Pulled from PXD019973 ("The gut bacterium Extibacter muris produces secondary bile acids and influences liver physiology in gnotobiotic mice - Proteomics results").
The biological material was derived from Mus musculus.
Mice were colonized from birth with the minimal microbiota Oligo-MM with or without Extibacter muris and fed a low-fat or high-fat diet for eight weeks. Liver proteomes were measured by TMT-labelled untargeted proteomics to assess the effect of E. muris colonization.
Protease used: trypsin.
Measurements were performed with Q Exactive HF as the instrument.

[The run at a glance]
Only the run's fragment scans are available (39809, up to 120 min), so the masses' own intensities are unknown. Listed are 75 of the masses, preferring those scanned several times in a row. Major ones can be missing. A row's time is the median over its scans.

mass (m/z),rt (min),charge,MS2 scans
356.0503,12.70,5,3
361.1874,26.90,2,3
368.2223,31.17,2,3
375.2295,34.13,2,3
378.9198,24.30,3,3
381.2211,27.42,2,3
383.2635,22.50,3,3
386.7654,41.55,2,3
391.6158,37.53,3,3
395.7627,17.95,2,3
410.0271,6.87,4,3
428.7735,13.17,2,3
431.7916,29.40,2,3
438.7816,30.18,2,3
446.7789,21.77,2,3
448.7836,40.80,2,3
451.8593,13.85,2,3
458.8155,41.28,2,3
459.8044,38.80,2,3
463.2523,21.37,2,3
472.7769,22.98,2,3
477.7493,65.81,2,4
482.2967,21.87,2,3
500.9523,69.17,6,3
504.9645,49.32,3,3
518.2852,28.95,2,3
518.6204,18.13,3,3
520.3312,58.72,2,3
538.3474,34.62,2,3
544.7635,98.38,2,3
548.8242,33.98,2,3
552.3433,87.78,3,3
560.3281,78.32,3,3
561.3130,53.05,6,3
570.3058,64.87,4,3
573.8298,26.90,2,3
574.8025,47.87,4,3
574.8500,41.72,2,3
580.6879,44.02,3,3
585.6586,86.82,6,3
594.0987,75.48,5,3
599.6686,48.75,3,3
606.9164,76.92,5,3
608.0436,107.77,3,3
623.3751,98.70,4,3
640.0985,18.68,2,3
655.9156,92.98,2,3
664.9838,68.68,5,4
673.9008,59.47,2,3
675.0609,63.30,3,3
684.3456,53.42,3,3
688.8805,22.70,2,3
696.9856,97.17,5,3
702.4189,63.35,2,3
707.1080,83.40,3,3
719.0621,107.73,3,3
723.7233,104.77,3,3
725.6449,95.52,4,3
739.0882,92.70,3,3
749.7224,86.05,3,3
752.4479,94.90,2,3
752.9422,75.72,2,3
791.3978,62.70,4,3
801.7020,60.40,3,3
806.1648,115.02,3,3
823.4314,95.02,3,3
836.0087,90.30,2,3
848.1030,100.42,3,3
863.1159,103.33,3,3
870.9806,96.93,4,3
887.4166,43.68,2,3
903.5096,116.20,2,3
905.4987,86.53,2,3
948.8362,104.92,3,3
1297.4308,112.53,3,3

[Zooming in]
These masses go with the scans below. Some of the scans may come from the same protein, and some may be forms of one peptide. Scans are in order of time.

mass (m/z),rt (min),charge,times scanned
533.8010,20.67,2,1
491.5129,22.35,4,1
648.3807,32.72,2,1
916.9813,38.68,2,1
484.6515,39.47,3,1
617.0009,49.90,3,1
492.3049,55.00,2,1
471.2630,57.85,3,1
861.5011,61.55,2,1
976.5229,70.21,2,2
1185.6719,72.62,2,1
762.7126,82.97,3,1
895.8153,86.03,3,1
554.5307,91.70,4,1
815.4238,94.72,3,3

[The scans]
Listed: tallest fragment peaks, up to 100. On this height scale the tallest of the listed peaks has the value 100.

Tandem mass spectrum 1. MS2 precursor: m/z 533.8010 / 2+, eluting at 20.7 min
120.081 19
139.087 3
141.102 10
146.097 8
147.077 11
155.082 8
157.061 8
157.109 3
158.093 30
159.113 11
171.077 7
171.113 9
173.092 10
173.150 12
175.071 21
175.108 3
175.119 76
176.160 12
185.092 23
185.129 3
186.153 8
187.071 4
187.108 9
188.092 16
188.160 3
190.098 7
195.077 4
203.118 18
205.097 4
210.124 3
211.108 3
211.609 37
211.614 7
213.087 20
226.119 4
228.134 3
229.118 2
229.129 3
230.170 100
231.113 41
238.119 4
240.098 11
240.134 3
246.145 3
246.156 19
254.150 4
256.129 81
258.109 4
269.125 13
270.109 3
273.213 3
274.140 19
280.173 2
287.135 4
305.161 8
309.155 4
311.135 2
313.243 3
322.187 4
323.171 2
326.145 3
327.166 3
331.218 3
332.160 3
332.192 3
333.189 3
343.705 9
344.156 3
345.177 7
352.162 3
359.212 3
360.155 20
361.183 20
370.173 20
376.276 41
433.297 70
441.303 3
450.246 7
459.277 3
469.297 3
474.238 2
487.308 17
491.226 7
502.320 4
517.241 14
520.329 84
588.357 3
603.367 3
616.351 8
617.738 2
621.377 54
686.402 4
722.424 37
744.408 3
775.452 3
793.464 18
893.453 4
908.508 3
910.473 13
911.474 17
Ranked matches:
1. SSVATTSGK[TMT6plex] (prob. 0.99)
Ions assigned: 147.077 (a(2)), 157.061 (b(2)-H2O), 175.071 (b(2)), 230.170 (tag ion), 246.145 (a(3)), 256.129 (b(3)-H2O), 274.140 (b(3)), 327.166 (b(4)-H2O), 345.177 (b(4)), 376.276 (y(1)), 433.297 (y(2)), 502.320 (y(3)-H2O), 520.329 (y(3)), 603.367 (y(4)-H2O), 621.377 (y(4)), 722.424 (y(5)), 775.452 (y(6)-H2O), 793.464 (y(6))

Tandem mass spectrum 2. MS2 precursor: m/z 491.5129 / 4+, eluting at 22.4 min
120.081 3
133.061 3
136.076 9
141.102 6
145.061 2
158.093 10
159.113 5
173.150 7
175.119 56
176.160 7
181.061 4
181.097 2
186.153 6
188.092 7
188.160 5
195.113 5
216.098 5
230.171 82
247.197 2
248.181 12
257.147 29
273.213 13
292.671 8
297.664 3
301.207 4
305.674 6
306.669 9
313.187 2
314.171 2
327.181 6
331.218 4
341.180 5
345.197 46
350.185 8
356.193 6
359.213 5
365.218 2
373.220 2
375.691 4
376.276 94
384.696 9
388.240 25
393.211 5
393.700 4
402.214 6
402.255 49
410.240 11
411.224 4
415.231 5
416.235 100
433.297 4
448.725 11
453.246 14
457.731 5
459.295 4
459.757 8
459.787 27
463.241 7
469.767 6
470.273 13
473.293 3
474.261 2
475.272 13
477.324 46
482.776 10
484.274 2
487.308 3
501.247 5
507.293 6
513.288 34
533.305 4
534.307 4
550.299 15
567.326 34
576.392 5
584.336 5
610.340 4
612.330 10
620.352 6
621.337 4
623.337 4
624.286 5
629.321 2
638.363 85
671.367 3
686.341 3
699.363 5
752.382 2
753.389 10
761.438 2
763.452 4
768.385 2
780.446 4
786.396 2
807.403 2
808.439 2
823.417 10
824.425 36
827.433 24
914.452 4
Ranked matches:
1. [TMT6plex]-ASSHSSQSQGGGSVTK[TMT6plex] (prob. 0.99)
Ions assigned: 230.171 (tag ion), 273.213 (a(1)), 297.664 (b(4)-H2O²⁺), 301.207 (b(1)), 306.669 (b(4)²⁺), 341.180 (b(5)-H2O²⁺), 350.185 (b(5)²⁺), 376.276 (y(1)), 384.696 (b(6)-H2O²⁺), 388.240 (b(2)), 393.700 (b(6)²⁺), 448.725 (b(7)-H2O²⁺), 457.731 (b(7)²⁺), 475.272 (b(3)), 477.324 (y(2)), 501.247 (b(8)²⁺), 576.392 (y(3)), 584.336 (a(4)), 612.330 (b(4)), 671.367 (a(5)), 699.363 (b(5)), 768.385 (b(6)-H2O), 786.396 (b(6)), 914.452 (b(7))

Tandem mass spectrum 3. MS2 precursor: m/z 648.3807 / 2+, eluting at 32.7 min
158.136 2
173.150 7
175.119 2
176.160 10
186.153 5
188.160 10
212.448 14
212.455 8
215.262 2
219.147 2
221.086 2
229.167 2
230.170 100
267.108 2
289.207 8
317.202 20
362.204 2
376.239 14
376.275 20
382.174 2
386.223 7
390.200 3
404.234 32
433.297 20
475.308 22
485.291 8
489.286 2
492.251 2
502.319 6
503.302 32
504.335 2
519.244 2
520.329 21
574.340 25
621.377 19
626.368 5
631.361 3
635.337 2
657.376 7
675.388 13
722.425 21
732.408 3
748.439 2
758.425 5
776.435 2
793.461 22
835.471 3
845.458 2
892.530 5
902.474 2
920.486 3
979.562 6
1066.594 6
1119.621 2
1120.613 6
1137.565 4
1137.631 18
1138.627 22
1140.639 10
Compared with scan 1, the neutral mass is about 229.16 Da heavier. Shared peaks include scan 1's y(1), y(2), y(3), y(4), y(5) and y(6). Shifted by that mass: that scan's b(2) to 404.234, b(3) to 503.302, b(4) to 574.340.
Ranked matches:
1. [TMT6plex]-SSVATTSGK[TMT6plex] (prob. 0.99)
Ions assigned: 230.170 (tag ion), 289.207 (a(1)), 317.202 (b(1)), 376.239 (a(2)), 376.275 (y(1)), 386.223 (b(2)-H2O), 404.234 (b(2)), 433.297 (y(2)), 475.308 (a(3)), 485.291 (b(3)-H2O), 502.319 (y(3)-H2O), 503.302 (b(3)), 520.329 (y(3)), 574.340 (b(4)), 621.377 (y(4)), 657.376 (b(5)-H2O), 675.388 (b(5)), 722.425 (y(5)), 748.439 (a(6)), 758.425 (b(6)-H2O), 776.435 (b(6)), 793.461 (y(6)), 845.458 (b(7)-H2O), 892.530 (y(7)), 902.474 (b(8)-H2O), 920.486 (b(8)), 979.562 (y(8))

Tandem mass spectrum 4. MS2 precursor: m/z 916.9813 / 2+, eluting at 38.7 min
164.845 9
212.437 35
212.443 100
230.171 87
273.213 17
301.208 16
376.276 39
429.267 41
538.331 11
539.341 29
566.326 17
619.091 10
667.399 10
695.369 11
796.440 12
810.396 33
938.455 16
Ranked matches:
1. [TMT6plex]-AQHEDQVEQYK[TMT6plex] (prob. 0.99)
Ions assigned: 230.171 (tag ion), 273.213 (a(1)), 301.208 (b(1)), 376.276 (y(1)), 429.267 (b(2)), 538.331 (a(3)), 539.341 (y(2)), 566.326 (b(3)), 667.399 (y(3)), 695.369 (b(4)), 796.440 (y(4)), 810.396 (b(5)), 938.455 (b(6))

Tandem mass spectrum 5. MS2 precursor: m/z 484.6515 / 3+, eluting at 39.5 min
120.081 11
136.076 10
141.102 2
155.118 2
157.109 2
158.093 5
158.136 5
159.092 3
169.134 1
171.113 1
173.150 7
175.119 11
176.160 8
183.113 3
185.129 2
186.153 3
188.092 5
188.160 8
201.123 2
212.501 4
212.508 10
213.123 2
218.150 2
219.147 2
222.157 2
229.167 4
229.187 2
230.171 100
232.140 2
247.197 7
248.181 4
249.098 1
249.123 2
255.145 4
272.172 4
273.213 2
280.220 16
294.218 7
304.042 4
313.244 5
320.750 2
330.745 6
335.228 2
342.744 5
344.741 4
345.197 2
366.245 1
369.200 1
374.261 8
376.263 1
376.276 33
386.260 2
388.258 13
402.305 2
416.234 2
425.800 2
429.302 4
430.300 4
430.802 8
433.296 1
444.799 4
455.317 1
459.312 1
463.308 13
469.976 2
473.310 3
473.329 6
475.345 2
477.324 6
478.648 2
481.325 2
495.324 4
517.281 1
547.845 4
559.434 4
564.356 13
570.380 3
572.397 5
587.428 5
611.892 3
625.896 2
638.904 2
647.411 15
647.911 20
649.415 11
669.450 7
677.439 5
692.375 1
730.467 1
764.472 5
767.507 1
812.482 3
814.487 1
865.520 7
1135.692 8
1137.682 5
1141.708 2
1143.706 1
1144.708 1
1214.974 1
Ranked matches:
1. [TMT6plex]-K[TMT6plex]TSLTSK[TMT6plex] (prob. 0.99)
Ions assigned: 230.171 (tag ion), 294.218 (b(1)²⁺), 344.741 (b(2)²⁺), 376.276 (y(1)), 388.258 (b(3)²⁺), 444.799 (b(4)²⁺), 463.308 (y(2)), 478.648 (precursor-H2O³⁺), 495.324 (b(5)²⁺), 559.434 (a(1)), 564.356 (y(3)), 587.428 (b(1)), 677.439 (y(4)), 764.472 (y(5)), 865.520 (y(6))

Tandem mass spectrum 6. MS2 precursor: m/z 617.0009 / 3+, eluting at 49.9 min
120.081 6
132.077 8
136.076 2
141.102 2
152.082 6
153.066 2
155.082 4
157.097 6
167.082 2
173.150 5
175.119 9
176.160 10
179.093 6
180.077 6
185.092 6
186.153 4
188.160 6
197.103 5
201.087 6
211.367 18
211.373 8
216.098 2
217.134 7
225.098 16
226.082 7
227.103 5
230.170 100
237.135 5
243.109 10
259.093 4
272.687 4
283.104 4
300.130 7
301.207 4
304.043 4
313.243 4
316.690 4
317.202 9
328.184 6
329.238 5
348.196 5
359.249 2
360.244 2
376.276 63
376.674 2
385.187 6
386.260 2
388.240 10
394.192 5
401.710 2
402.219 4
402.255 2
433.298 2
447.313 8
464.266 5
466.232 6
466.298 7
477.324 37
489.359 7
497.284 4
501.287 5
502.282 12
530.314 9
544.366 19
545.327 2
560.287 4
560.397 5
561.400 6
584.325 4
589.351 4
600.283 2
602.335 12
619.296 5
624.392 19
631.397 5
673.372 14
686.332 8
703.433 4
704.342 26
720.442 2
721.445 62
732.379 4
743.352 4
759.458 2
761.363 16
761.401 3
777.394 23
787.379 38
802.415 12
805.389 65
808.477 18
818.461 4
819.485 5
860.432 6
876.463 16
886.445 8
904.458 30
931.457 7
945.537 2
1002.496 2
Ranked matches:
1. [TMT6plex]-SANDSTVHSPFTK[TMT6plex] (prob. 0.99)
Ions assigned: 120.081 (F immonium), 157.097 (int SP-CO), 167.082 (int SP-H2O), 185.092 (int SP), 197.103 (int HS-CO), 225.098 (int HS), 230.170 (tag ion), 237.135 (int VH), 317.202 (b(1)), 359.249 (y(1)-NH3), 360.244 (a(2)), 376.276 (y(1)), 388.240 (b(2)), 464.266 (y(6)-H2O²⁺), 477.324 (y(2)), 502.282 (b(3)), 600.283 (b(4)-NH3), 624.392 (y(3)), 686.332 (b(5)-H2O), 703.433 (y(4)-H2O), 704.342 (b(5)), 721.445 (y(4)), 777.394 (a(6)), 787.379 (b(6)-H2O), 805.389 (b(6)), 808.477 (y(5)), 876.463 (a(7)), 886.445 (b(7)-H2O), 904.458 (b(7)), 945.537 (y(6))

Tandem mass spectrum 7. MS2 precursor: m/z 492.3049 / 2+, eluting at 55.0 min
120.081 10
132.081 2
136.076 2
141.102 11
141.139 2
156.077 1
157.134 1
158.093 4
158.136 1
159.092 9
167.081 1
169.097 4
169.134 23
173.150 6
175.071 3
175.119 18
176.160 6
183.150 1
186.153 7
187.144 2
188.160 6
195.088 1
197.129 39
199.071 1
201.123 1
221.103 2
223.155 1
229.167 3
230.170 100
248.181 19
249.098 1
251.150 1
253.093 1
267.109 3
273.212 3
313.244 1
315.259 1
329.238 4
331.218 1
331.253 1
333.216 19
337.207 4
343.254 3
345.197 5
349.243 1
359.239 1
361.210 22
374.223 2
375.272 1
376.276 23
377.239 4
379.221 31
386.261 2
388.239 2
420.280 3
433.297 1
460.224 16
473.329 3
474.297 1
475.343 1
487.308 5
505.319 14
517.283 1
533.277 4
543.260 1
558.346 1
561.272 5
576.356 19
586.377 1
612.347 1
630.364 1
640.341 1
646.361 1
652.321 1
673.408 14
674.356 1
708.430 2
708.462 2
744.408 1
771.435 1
Ranked matches: unassigned

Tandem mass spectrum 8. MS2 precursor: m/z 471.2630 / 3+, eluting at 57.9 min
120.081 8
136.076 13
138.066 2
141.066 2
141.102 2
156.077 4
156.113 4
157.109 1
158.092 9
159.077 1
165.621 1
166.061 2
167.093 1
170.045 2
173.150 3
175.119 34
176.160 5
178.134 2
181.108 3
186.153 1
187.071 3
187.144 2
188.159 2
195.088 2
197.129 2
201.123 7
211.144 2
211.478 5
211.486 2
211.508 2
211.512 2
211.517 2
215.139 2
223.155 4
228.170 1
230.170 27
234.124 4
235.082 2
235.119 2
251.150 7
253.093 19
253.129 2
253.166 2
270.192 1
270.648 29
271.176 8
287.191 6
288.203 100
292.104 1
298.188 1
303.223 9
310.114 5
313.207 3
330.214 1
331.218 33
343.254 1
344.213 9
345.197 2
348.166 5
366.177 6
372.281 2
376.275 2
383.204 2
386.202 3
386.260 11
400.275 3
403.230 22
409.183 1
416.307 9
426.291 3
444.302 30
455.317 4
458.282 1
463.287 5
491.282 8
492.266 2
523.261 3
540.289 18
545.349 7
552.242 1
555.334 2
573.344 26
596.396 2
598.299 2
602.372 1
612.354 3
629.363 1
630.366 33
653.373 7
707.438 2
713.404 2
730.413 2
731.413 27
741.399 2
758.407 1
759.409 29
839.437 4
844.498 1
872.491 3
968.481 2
Ranked matches:
1. [TMT6plex]-TLEGELHDLR (prob. 0.99)
Ions assigned: 157.109 (y(1)-H2O), 158.092 (y(1)-NH3), 159.077 (int EG-CO), 175.119 (y(1)), 187.071 (int EG), 223.155 (int LH-CO), 230.170 (tag ion), 251.150 (int LH), 253.093 (int HD), 270.192 (y(2)-H2O), 270.648 (y(4)²⁺), 271.176 (y(2)-NH3), 288.203 (y(2)), 303.223 (a(1)), 331.218 (b(1)), 366.177 (int LHD), 386.202 (y(3)-NH3), 403.230 (y(3)), 416.307 (a(2)), 426.291 (b(2)-H2O), 444.302 (b(2)), 523.261 (y(4)-NH3), 540.289 (y(4)), 545.349 (a(3)), 555.334 (b(3)-H2O), 573.344 (b(3)), 602.372 (a(4)), 612.354 (b(4)-H2O), 630.366 (b(4)), 653.373 (y(5)), 731.413 (a(5)), 741.399 (b(5)-H2O), 759.409 (b(5)), 839.437 (y(7)), 844.498 (a(6)), 872.491 (b(6)), 968.481 (y(8))

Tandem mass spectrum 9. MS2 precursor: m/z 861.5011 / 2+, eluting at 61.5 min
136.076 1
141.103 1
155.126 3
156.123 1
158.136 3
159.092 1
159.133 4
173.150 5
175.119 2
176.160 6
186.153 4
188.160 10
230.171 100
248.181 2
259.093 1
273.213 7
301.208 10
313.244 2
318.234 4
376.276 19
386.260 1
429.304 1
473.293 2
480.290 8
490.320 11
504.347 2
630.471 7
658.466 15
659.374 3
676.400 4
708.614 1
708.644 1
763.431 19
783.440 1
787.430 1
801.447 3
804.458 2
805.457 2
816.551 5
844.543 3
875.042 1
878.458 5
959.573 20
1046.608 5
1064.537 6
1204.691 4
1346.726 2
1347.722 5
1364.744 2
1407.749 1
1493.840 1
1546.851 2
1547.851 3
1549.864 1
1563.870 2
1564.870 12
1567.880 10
Ranked matches:
1. [TMT6plex]-AK[TMT6plex]WDSWNK[TMT6plex] (prob. 0.99)
Ions assigned: 159.092 (W immonium), 230.171 (tag ion), 273.213 (a(1)), 301.208 (b(1)), 376.276 (y(1)), 473.293 (y(2)-NH3), 480.290 (b(4)²⁺), 490.320 (y(2)), 630.471 (a(2)), 658.466 (b(2)), 659.374 (y(3)-NH3), 676.400 (y(3)), 763.431 (y(4)), 816.551 (a(3)), 844.543 (b(3)), 878.458 (y(5)), 959.573 (b(4)), 1046.608 (b(5)), 1064.537 (y(6)), 1346.726 (b(7))

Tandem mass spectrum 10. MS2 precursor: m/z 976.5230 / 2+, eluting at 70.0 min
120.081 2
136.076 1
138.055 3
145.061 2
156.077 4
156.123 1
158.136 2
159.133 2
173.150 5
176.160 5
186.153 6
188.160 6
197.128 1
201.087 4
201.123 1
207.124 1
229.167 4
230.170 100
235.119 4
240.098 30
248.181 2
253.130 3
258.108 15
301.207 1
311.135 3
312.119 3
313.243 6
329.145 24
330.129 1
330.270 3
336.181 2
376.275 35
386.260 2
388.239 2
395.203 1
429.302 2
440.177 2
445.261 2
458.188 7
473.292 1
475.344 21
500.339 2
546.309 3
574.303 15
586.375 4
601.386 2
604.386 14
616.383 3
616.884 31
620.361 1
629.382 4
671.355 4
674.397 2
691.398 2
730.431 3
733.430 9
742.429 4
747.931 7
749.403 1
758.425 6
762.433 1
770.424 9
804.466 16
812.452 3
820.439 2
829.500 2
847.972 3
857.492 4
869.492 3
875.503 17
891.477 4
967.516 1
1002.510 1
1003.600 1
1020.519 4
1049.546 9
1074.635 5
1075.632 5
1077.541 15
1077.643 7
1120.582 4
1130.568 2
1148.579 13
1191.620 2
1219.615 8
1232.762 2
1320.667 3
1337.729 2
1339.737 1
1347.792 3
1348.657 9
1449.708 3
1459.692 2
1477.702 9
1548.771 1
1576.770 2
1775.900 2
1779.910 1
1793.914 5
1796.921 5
Ranked matches:
1. [Acetyl]-SQAEFDK[TMT6plex]AAEEVK[TMT6plex] (prob. 0.99)
Ions assigned: 120.081 (F immonium), 201.087 (int AE), 230.170 (tag ion), 240.098 (b(2)-H2O), 258.108 (b(2)), 311.135 (b(3)-H2O), 312.119 (b(3)-NH3), 329.145 (b(3)), 330.129 (int AEE), 376.275 (y(1)), 429.302 (int K[TMT6plex]A), 440.177 (b(4)-H2O), 458.188 (b(4)), 473.292 (int DK[TMT6plex]), 475.344 (y(2)), 500.339 (int K[TMT6plex]AA), 586.375 (y(3)-H2O), 604.386 (y(3)), 616.884 (y(7)²⁺), 620.361 (int FDK[TMT6plex]), 629.382 (int K[TMT6plex]AAE), 674.397 (y(8)²⁺), 691.398 (int FDK[TMT6plex]A), 733.430 (y(4)), 747.931 (y(9)²⁺), 749.403 (int EFDK[TMT6plex]), 804.466 (y(5)), 812.452 (y(10)²⁺), 847.972 (y(11)²⁺), 857.492 (y(6)-H2O), 875.503 (y(6)), 967.516 (precursor-H2O²⁺), 1049.546 (a(7)), 1077.541 (b(7)), 1120.582 (a(8)), 1130.568 (b(8)-H2O), 1148.579 (b(8)), 1191.620 (a(9)), 1219.615 (b(9)), 1232.762 (y(7)), 1320.667 (a(10)), 1347.792 (y(8)), 1348.657 (b(10)), 1449.708 (a(11)), 1459.692 (b(11)-H2O), 1477.702 (b(11)), 1548.771 (a(12)), 1576.770 (b(12))

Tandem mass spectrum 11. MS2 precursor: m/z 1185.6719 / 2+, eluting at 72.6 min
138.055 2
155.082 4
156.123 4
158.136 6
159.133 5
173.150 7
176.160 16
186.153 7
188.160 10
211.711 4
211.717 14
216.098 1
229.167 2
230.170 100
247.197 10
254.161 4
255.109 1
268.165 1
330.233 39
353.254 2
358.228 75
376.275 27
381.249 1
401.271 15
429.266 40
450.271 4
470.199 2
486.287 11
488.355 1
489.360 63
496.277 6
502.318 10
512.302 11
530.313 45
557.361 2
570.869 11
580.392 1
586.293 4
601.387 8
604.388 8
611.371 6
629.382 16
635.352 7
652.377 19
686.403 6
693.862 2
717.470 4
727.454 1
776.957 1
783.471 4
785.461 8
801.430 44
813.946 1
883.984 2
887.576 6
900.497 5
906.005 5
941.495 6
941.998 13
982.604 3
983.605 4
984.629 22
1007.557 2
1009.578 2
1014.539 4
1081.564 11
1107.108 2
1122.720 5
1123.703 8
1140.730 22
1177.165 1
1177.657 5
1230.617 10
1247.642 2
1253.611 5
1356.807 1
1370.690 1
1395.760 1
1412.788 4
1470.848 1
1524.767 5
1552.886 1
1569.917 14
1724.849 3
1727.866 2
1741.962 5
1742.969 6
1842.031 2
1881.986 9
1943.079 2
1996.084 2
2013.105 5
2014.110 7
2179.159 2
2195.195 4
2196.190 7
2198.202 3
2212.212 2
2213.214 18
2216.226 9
Ranked matches:
1. [TMT6plex]-QATVGDVNTDRPGLLDLK[TMT6plex] (prob. 0.99)
Ions assigned: 155.082 (int PG), 216.098 (int NT), 230.170 (tag ion), 254.161 (int RP), 268.165 (int PGL), 330.233 (a(1)), 358.228 (b(1)), 376.275 (y(1)), 381.249 (int PGLL), 401.271 (a(2)), 429.266 (b(2)), 489.360 (y(2)), 496.277 (int PGLLD), 502.318 (a(3)), 512.302 (b(3)-H2O), 530.313 (b(3)), 601.387 (a(4)), 604.388 (y(3)), 611.371 (b(4)-H2O), 629.382 (b(4)), 686.403 (b(5)), 693.862 (b(11)²⁺), 717.470 (y(4)), 785.461 (y(12)²⁺), 801.430 (b(6)), 883.984 (b(15)²⁺), 887.576 (y(6)), 900.497 (b(7)), 941.495 (b(16)²⁺), 984.629 (y(7)), 1014.539 (b(8)), 1122.720 (y(8)-H2O), 1123.703 (y(8)-NH3), 1140.730 (y(8)), 1177.165 (precursor-NH3²⁺), 1230.617 (b(10)), 1356.807 (y(10)), 1470.848 (y(11)), 1552.886 (y(12)-NH3), 1569.917 (y(12)), 1741.962 (y(14)), 1742.969 (y(14) iso1), 1881.986 (b(16)), 1996.084 (y(17)-NH3), 2013.105 (y(17)), 2014.110 (y(17) iso1)

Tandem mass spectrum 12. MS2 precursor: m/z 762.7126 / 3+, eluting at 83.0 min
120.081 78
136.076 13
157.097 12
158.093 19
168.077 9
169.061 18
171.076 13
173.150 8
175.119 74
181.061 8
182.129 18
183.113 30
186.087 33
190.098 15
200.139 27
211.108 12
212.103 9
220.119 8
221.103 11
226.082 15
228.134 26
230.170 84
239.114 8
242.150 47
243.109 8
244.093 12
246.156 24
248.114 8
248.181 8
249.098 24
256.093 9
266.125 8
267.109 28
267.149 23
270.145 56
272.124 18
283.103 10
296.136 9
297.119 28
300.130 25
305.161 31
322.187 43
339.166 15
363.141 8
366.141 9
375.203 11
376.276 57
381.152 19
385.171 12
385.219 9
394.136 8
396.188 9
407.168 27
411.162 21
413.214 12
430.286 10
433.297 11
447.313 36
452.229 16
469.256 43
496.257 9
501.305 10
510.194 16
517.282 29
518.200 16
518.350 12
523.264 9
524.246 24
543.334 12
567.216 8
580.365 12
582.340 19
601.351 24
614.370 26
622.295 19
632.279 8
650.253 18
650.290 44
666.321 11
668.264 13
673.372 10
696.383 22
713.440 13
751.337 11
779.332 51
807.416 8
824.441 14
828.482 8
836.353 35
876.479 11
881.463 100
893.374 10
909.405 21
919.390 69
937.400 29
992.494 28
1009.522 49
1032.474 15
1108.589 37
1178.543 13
Ranked matches:
1. [Acetyl]-AGVDQHEGTIQVQGQNLFFR (prob. 0.99)
Ions assigned: 120.081 (F immonium), 157.097 (int GV), 158.093 (y(1)-NH3), 171.076 (b(2)), 175.119 (y(1)), 186.087 (int QG), 200.139 (int QV-CO), 228.134 (int QV), 239.114 (int HE-CO), 242.150 (a(3)), 243.109 (int QN), 244.093 (int DQ), 249.098 (int HE-H2O), 266.125 (int QH), 267.109 (int HE), 270.145 (b(3)), 272.124 (int GVD), 300.130 (int GQN), 305.161 (y(2)-NH3), 322.187 (y(2)), 375.203 (int NLF), 381.152 (int DQH), 385.171 (b(4)), 413.214 (int QVQG), 452.229 (y(3)-NH3), 469.256 (y(3)), 510.194 (int DQHE), 582.340 (y(4)), 622.295 (a(6)), 632.279 (b(6)-H2O), 650.290 (b(6)), 696.383 (y(5)), 751.337 (a(7)), 779.332 (b(7)), 807.416 (y(6)-NH3), 824.441 (y(6)), 836.353 (b(8)), 881.463 (y(7)), 909.405 (a(9)), 919.390 (b(9)-H2O), 937.400 (b(9)), 992.494 (y(8)-NH3), 1009.522 (y(8)), 1032.474 (b(10)-H2O), 1108.589 (y(9)), 1178.543 (b(11))

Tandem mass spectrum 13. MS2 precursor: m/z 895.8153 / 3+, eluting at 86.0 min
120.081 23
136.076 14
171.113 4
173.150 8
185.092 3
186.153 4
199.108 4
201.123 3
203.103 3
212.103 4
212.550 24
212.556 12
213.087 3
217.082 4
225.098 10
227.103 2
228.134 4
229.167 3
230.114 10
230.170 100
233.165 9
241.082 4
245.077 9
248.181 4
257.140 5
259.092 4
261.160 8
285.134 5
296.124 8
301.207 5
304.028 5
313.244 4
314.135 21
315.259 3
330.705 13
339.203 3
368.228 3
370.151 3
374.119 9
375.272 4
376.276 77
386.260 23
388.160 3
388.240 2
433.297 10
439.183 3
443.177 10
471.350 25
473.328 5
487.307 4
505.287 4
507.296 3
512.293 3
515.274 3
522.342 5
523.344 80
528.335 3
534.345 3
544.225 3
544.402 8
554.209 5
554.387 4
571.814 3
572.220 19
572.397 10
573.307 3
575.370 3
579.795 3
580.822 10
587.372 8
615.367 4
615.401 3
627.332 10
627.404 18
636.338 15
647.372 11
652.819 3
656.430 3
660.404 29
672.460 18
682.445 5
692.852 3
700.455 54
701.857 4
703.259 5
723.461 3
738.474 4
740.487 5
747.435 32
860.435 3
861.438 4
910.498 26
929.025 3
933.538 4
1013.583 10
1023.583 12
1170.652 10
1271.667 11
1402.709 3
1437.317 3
Ranked matches:
1. LK[TMT6plex]TQPTDEEMLFIYSHFK[TMT6plex] (prob. 0.99)
Ions assigned: 120.081 (F immonium), 136.076 (Y immonium), 171.113 (int PT-CO), 199.108 (int PT), 212.103 (int TQ-H2O), 217.082 (int TD), 225.098 (int SH), 230.114 (int TQ), 230.170 (tag ion), 233.165 (int LF-CO), 241.082 (int EE-H2O), 245.077 (int DE), 257.140 (int HF-CO), 259.092 (int EE), 261.160 (int LF), 285.134 (int HF), 296.124 (int PTD-H2O), 314.135 (int PTD), 330.705 (y(3)²⁺), 370.151 (int YSH-H2O), 374.119 (int DEE), 376.276 (y(1)), 388.160 (int YSH), 443.177 (int PTDE), 471.350 (b(2)), 505.287 (int MLFI), 507.296 (b(7)²⁺), 512.293 (y(6)²⁺), 523.344 (y(2)), 544.402 (a(3)), 554.387 (b(3)-H2O), 571.814 (b(8)²⁺), 572.220 (int PTDEE), 572.397 (b(3)), 587.372 (int K[TMT6plex]TQ), 627.332 (b(9)-H2O²⁺), 636.338 (b(9)²⁺), 660.404 (y(3)), 672.460 (a(4)), 682.445 (b(4)-H2O), 692.852 (b(10)-H2O²⁺), 700.455 (b(4)), 701.857 (b(10)²⁺), 703.259 (int PTDEEM), 747.435 (y(4)), 910.498 (y(5)), 1013.583 (b(7)), 1023.583 (y(6)), 1170.652 (y(7)), 1271.667 (b(9)), 1402.709 (b(10))

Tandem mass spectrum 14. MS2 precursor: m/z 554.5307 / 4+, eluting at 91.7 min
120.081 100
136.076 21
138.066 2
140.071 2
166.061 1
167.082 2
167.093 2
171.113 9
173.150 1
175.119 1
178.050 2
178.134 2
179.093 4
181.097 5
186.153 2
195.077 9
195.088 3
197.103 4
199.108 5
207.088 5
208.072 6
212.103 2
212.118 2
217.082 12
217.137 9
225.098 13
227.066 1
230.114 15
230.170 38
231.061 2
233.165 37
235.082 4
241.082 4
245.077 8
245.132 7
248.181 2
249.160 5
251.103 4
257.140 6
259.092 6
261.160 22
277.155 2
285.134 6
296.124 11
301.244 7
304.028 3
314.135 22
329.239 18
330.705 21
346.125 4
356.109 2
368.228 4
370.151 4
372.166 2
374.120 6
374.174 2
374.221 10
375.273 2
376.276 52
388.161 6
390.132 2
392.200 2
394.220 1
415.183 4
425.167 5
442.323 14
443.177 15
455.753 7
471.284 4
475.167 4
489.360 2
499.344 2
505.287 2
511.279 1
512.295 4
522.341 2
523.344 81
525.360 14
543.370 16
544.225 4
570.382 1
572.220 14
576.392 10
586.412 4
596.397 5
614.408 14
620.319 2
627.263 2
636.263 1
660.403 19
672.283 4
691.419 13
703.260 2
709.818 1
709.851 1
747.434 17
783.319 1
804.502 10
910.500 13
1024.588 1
Relative to scan 13, this peptide measures about 470.33 Da lighter. Shared peaks include that scan's y(1), y(2), y(3), y(3)²⁺, y(4), y(5) and y(6)²⁺.
Ranked matches:
1. TQPTDEEMLFIYSHFK[TMT6plex] (prob. 0.99)
Ions assigned: 120.081 (F immonium), 136.076 (Y immonium), 171.113 (int PT-CO), 181.097 (int PT-H2O), 197.103 (int SH-CO), 199.108 (int PT), 207.088 (int SH-H2O), 212.103 (b(2)-H2O), 217.082 (int TD), 217.137 (int ML-CO), 225.098 (int SH), 227.066 (int DE-H2O), 230.114 (b(2)), 230.170 (tag ion), 233.165 (int LF-CO), 241.082 (int EE-H2O), 245.077 (int DE), 245.132 (int ML), 249.160 (int IY-CO), 251.103 (int YS), 257.140 (int HF-CO), 259.092 (int EE), 261.160 (int LF), 277.155 (int IY), 285.134 (int HF), 296.124 (int PTD-H2O), 314.135 (int PTD), 330.705 (y(3)²⁺), 346.125 (int TDE), 356.109 (int DEE-H2O), 370.151 (int YSH-H2O), 372.166 (int SHF), 374.120 (int DEE), 374.174 (int EML), 374.221 (y(4)²⁺), 376.276 (y(1)), 388.161 (int YSH), 390.132 (int EEM), 392.200 (int MLF), 443.177 (int PTDE), 455.753 (y(5)²⁺), 475.167 (int TDEE), 505.287 (int MLFI), 512.295 (y(6)²⁺), 523.344 (y(2)), 572.220 (int PTDEE), 660.403 (y(3)), 672.283 (b(6)), 703.260 (int PTDEEM), 747.434 (y(4)), 783.319 (b(7)-H2O), 910.500 (y(5))

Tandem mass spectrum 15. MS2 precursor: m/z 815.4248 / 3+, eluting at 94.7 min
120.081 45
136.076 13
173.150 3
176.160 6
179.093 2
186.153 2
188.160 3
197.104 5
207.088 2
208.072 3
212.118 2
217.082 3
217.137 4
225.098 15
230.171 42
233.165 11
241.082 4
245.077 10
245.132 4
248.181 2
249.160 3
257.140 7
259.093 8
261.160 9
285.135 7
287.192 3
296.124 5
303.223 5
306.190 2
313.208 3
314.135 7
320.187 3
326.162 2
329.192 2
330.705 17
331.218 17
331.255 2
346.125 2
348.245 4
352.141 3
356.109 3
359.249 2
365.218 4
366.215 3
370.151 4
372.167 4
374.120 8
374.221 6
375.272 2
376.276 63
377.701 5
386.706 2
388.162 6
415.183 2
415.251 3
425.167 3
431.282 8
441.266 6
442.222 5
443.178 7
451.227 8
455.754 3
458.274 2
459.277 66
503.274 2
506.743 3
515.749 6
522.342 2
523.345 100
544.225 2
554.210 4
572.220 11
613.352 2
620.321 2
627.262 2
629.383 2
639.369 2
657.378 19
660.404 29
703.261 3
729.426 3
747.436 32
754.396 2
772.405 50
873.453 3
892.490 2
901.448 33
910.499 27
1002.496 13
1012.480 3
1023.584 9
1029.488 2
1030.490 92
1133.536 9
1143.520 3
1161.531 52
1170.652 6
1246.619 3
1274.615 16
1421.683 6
Against scan 14, this peptide measures about 229.16 Da heavier. Shared peaks include scan 14's y(1), y(2), y(3), y(3)²⁺, y(4), y(4)²⁺, y(5) and y(5)²⁺. Moved by the same mass: that scan's b(2) to 459.277, b(6) to 901.448.
Ranked matches:
1. [TMT6plex]-TQPTDEEMLFIYSHFK[TMT6plex] (prob. 0.99)
Ions assigned: 120.081 (F immonium), 136.076 (Y immonium), 197.104 (int SH-CO), 207.088 (int SH-H2O), 217.082 (int TD), 217.137 (int ML-CO), 225.098 (int SH), 230.171 (tag ion), 233.165 (int LF-CO), 241.082 (int EE-H2O), 245.077 (int DE), 245.132 (int ML), 257.140 (int HF-CO), 259.093 (int EE), 261.160 (int LF), 285.135 (int HF), 296.124 (int PTD-H2O), 303.223 (a(1)), 314.135 (int PTD), 330.705 (y(3)²⁺), 331.218 (b(1)), 346.125 (int TDE), 356.109 (int DEE-H2O), 359.249 (y(1)-NH3), 365.218 (y(4)-H2O²⁺), 370.151 (int YSH-H2O), 372.167 (int SHF), 374.120 (int DEE), 374.221 (y(4)²⁺), 376.276 (y(1)), 388.162 (int YSH), 431.282 (a(2)), 441.266 (b(2)-H2O), 443.178 (int PTDE), 455.754 (y(5)²⁺), 459.277 (b(2)), 523.345 (y(2)), 572.220 (int PTDEE), 629.383 (a(4)), 639.369 (b(4)-H2O), 657.378 (b(4)), 660.404 (y(3)), 703.261 (int PTDEEM), 729.426 (y(4)-H2O), 747.436 (y(4)), 754.396 (b(5)-H2O), 772.405 (b(5)), 873.453 (a(6)), 892.490 (y(5)-H2O), 901.448 (b(6)), 910.499 (y(5)), 1002.496 (a(7)), 1012.480 (b(7)-H2O), 1023.584 (y(6)), 1030.490 (b(7)), 1133.536 (a(8)), 1143.520 (b(8)-H2O), 1161.531 (b(8)), 1170.652 (y(7)), 1246.619 (a(9)), 1274.615 (b(9)), 1421.683 (b(10))

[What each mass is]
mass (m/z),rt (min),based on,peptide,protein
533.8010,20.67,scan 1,SSVATTSGK[TMT6plex],Ubap2l
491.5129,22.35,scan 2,[TMT6plex]-ASSHSSQSQGGGSVTK[TMT6plex],Lmna
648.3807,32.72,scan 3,[TMT6plex]-SSVATTSGK[TMT6plex],Ubap2l
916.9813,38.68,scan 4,[TMT6plex]-AQHEDQVEQYK[TMT6plex],Lmna
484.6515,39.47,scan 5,[TMT6plex]-K[TMT6plex]TSLTSK[TMT6plex],Ubap2l
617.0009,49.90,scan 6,[TMT6plex]-SANDSTVHSPFTK[TMT6plex],Ubap2l
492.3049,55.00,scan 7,no label,-
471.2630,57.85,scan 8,[TMT6plex]-TLEGELHDLR,Lmna
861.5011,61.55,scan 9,[TMT6plex]-AK[TMT6plex]WDSWNK[TMT6plex],Dbi
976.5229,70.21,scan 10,[Acetyl]-SQAEFDK[TMT6plex]AAEEVK[TMT6plex],Dbi
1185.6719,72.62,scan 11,[TMT6plex]-QATVGDVNTDRPGLLDLK[TMT6plex],Dbi
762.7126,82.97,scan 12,[Acetyl]-AGVDQHEGTIQVQGQNLFFR,Abhd14b
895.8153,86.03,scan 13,LK[TMT6plex]TQPTDEEMLFIYSHFK[TMT6plex],Dbi
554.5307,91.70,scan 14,TQPTDEEMLFIYSHFK[TMT6plex],Dbi
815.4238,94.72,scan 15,[TMT6plex]-TQPTDEEMLFIYSHFK[TMT6plex],Dbi

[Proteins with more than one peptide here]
- Scans 1, 3, 5 and 6: 3 peptides of Ubiquitin-associated protein 2-like (Ubap2l, Q80X50). These scans cover residues 428-440, 511-517 and 798-806 of its 1107 residues.
- Scans 2, 4 and 8: 3 peptides of Prelamin-A/C (Lmna, P48678). These scans cover residues 157-166, 250-260 and 402-417 of its 665 residues.
- Scans 9, 10, 11, 13, 14 and 15: 5 peptides of Acyl-CoA-binding protein (Dbi, P31786). These scans cover residues 2-14, 16-51 and 54-61 of its 87 residues.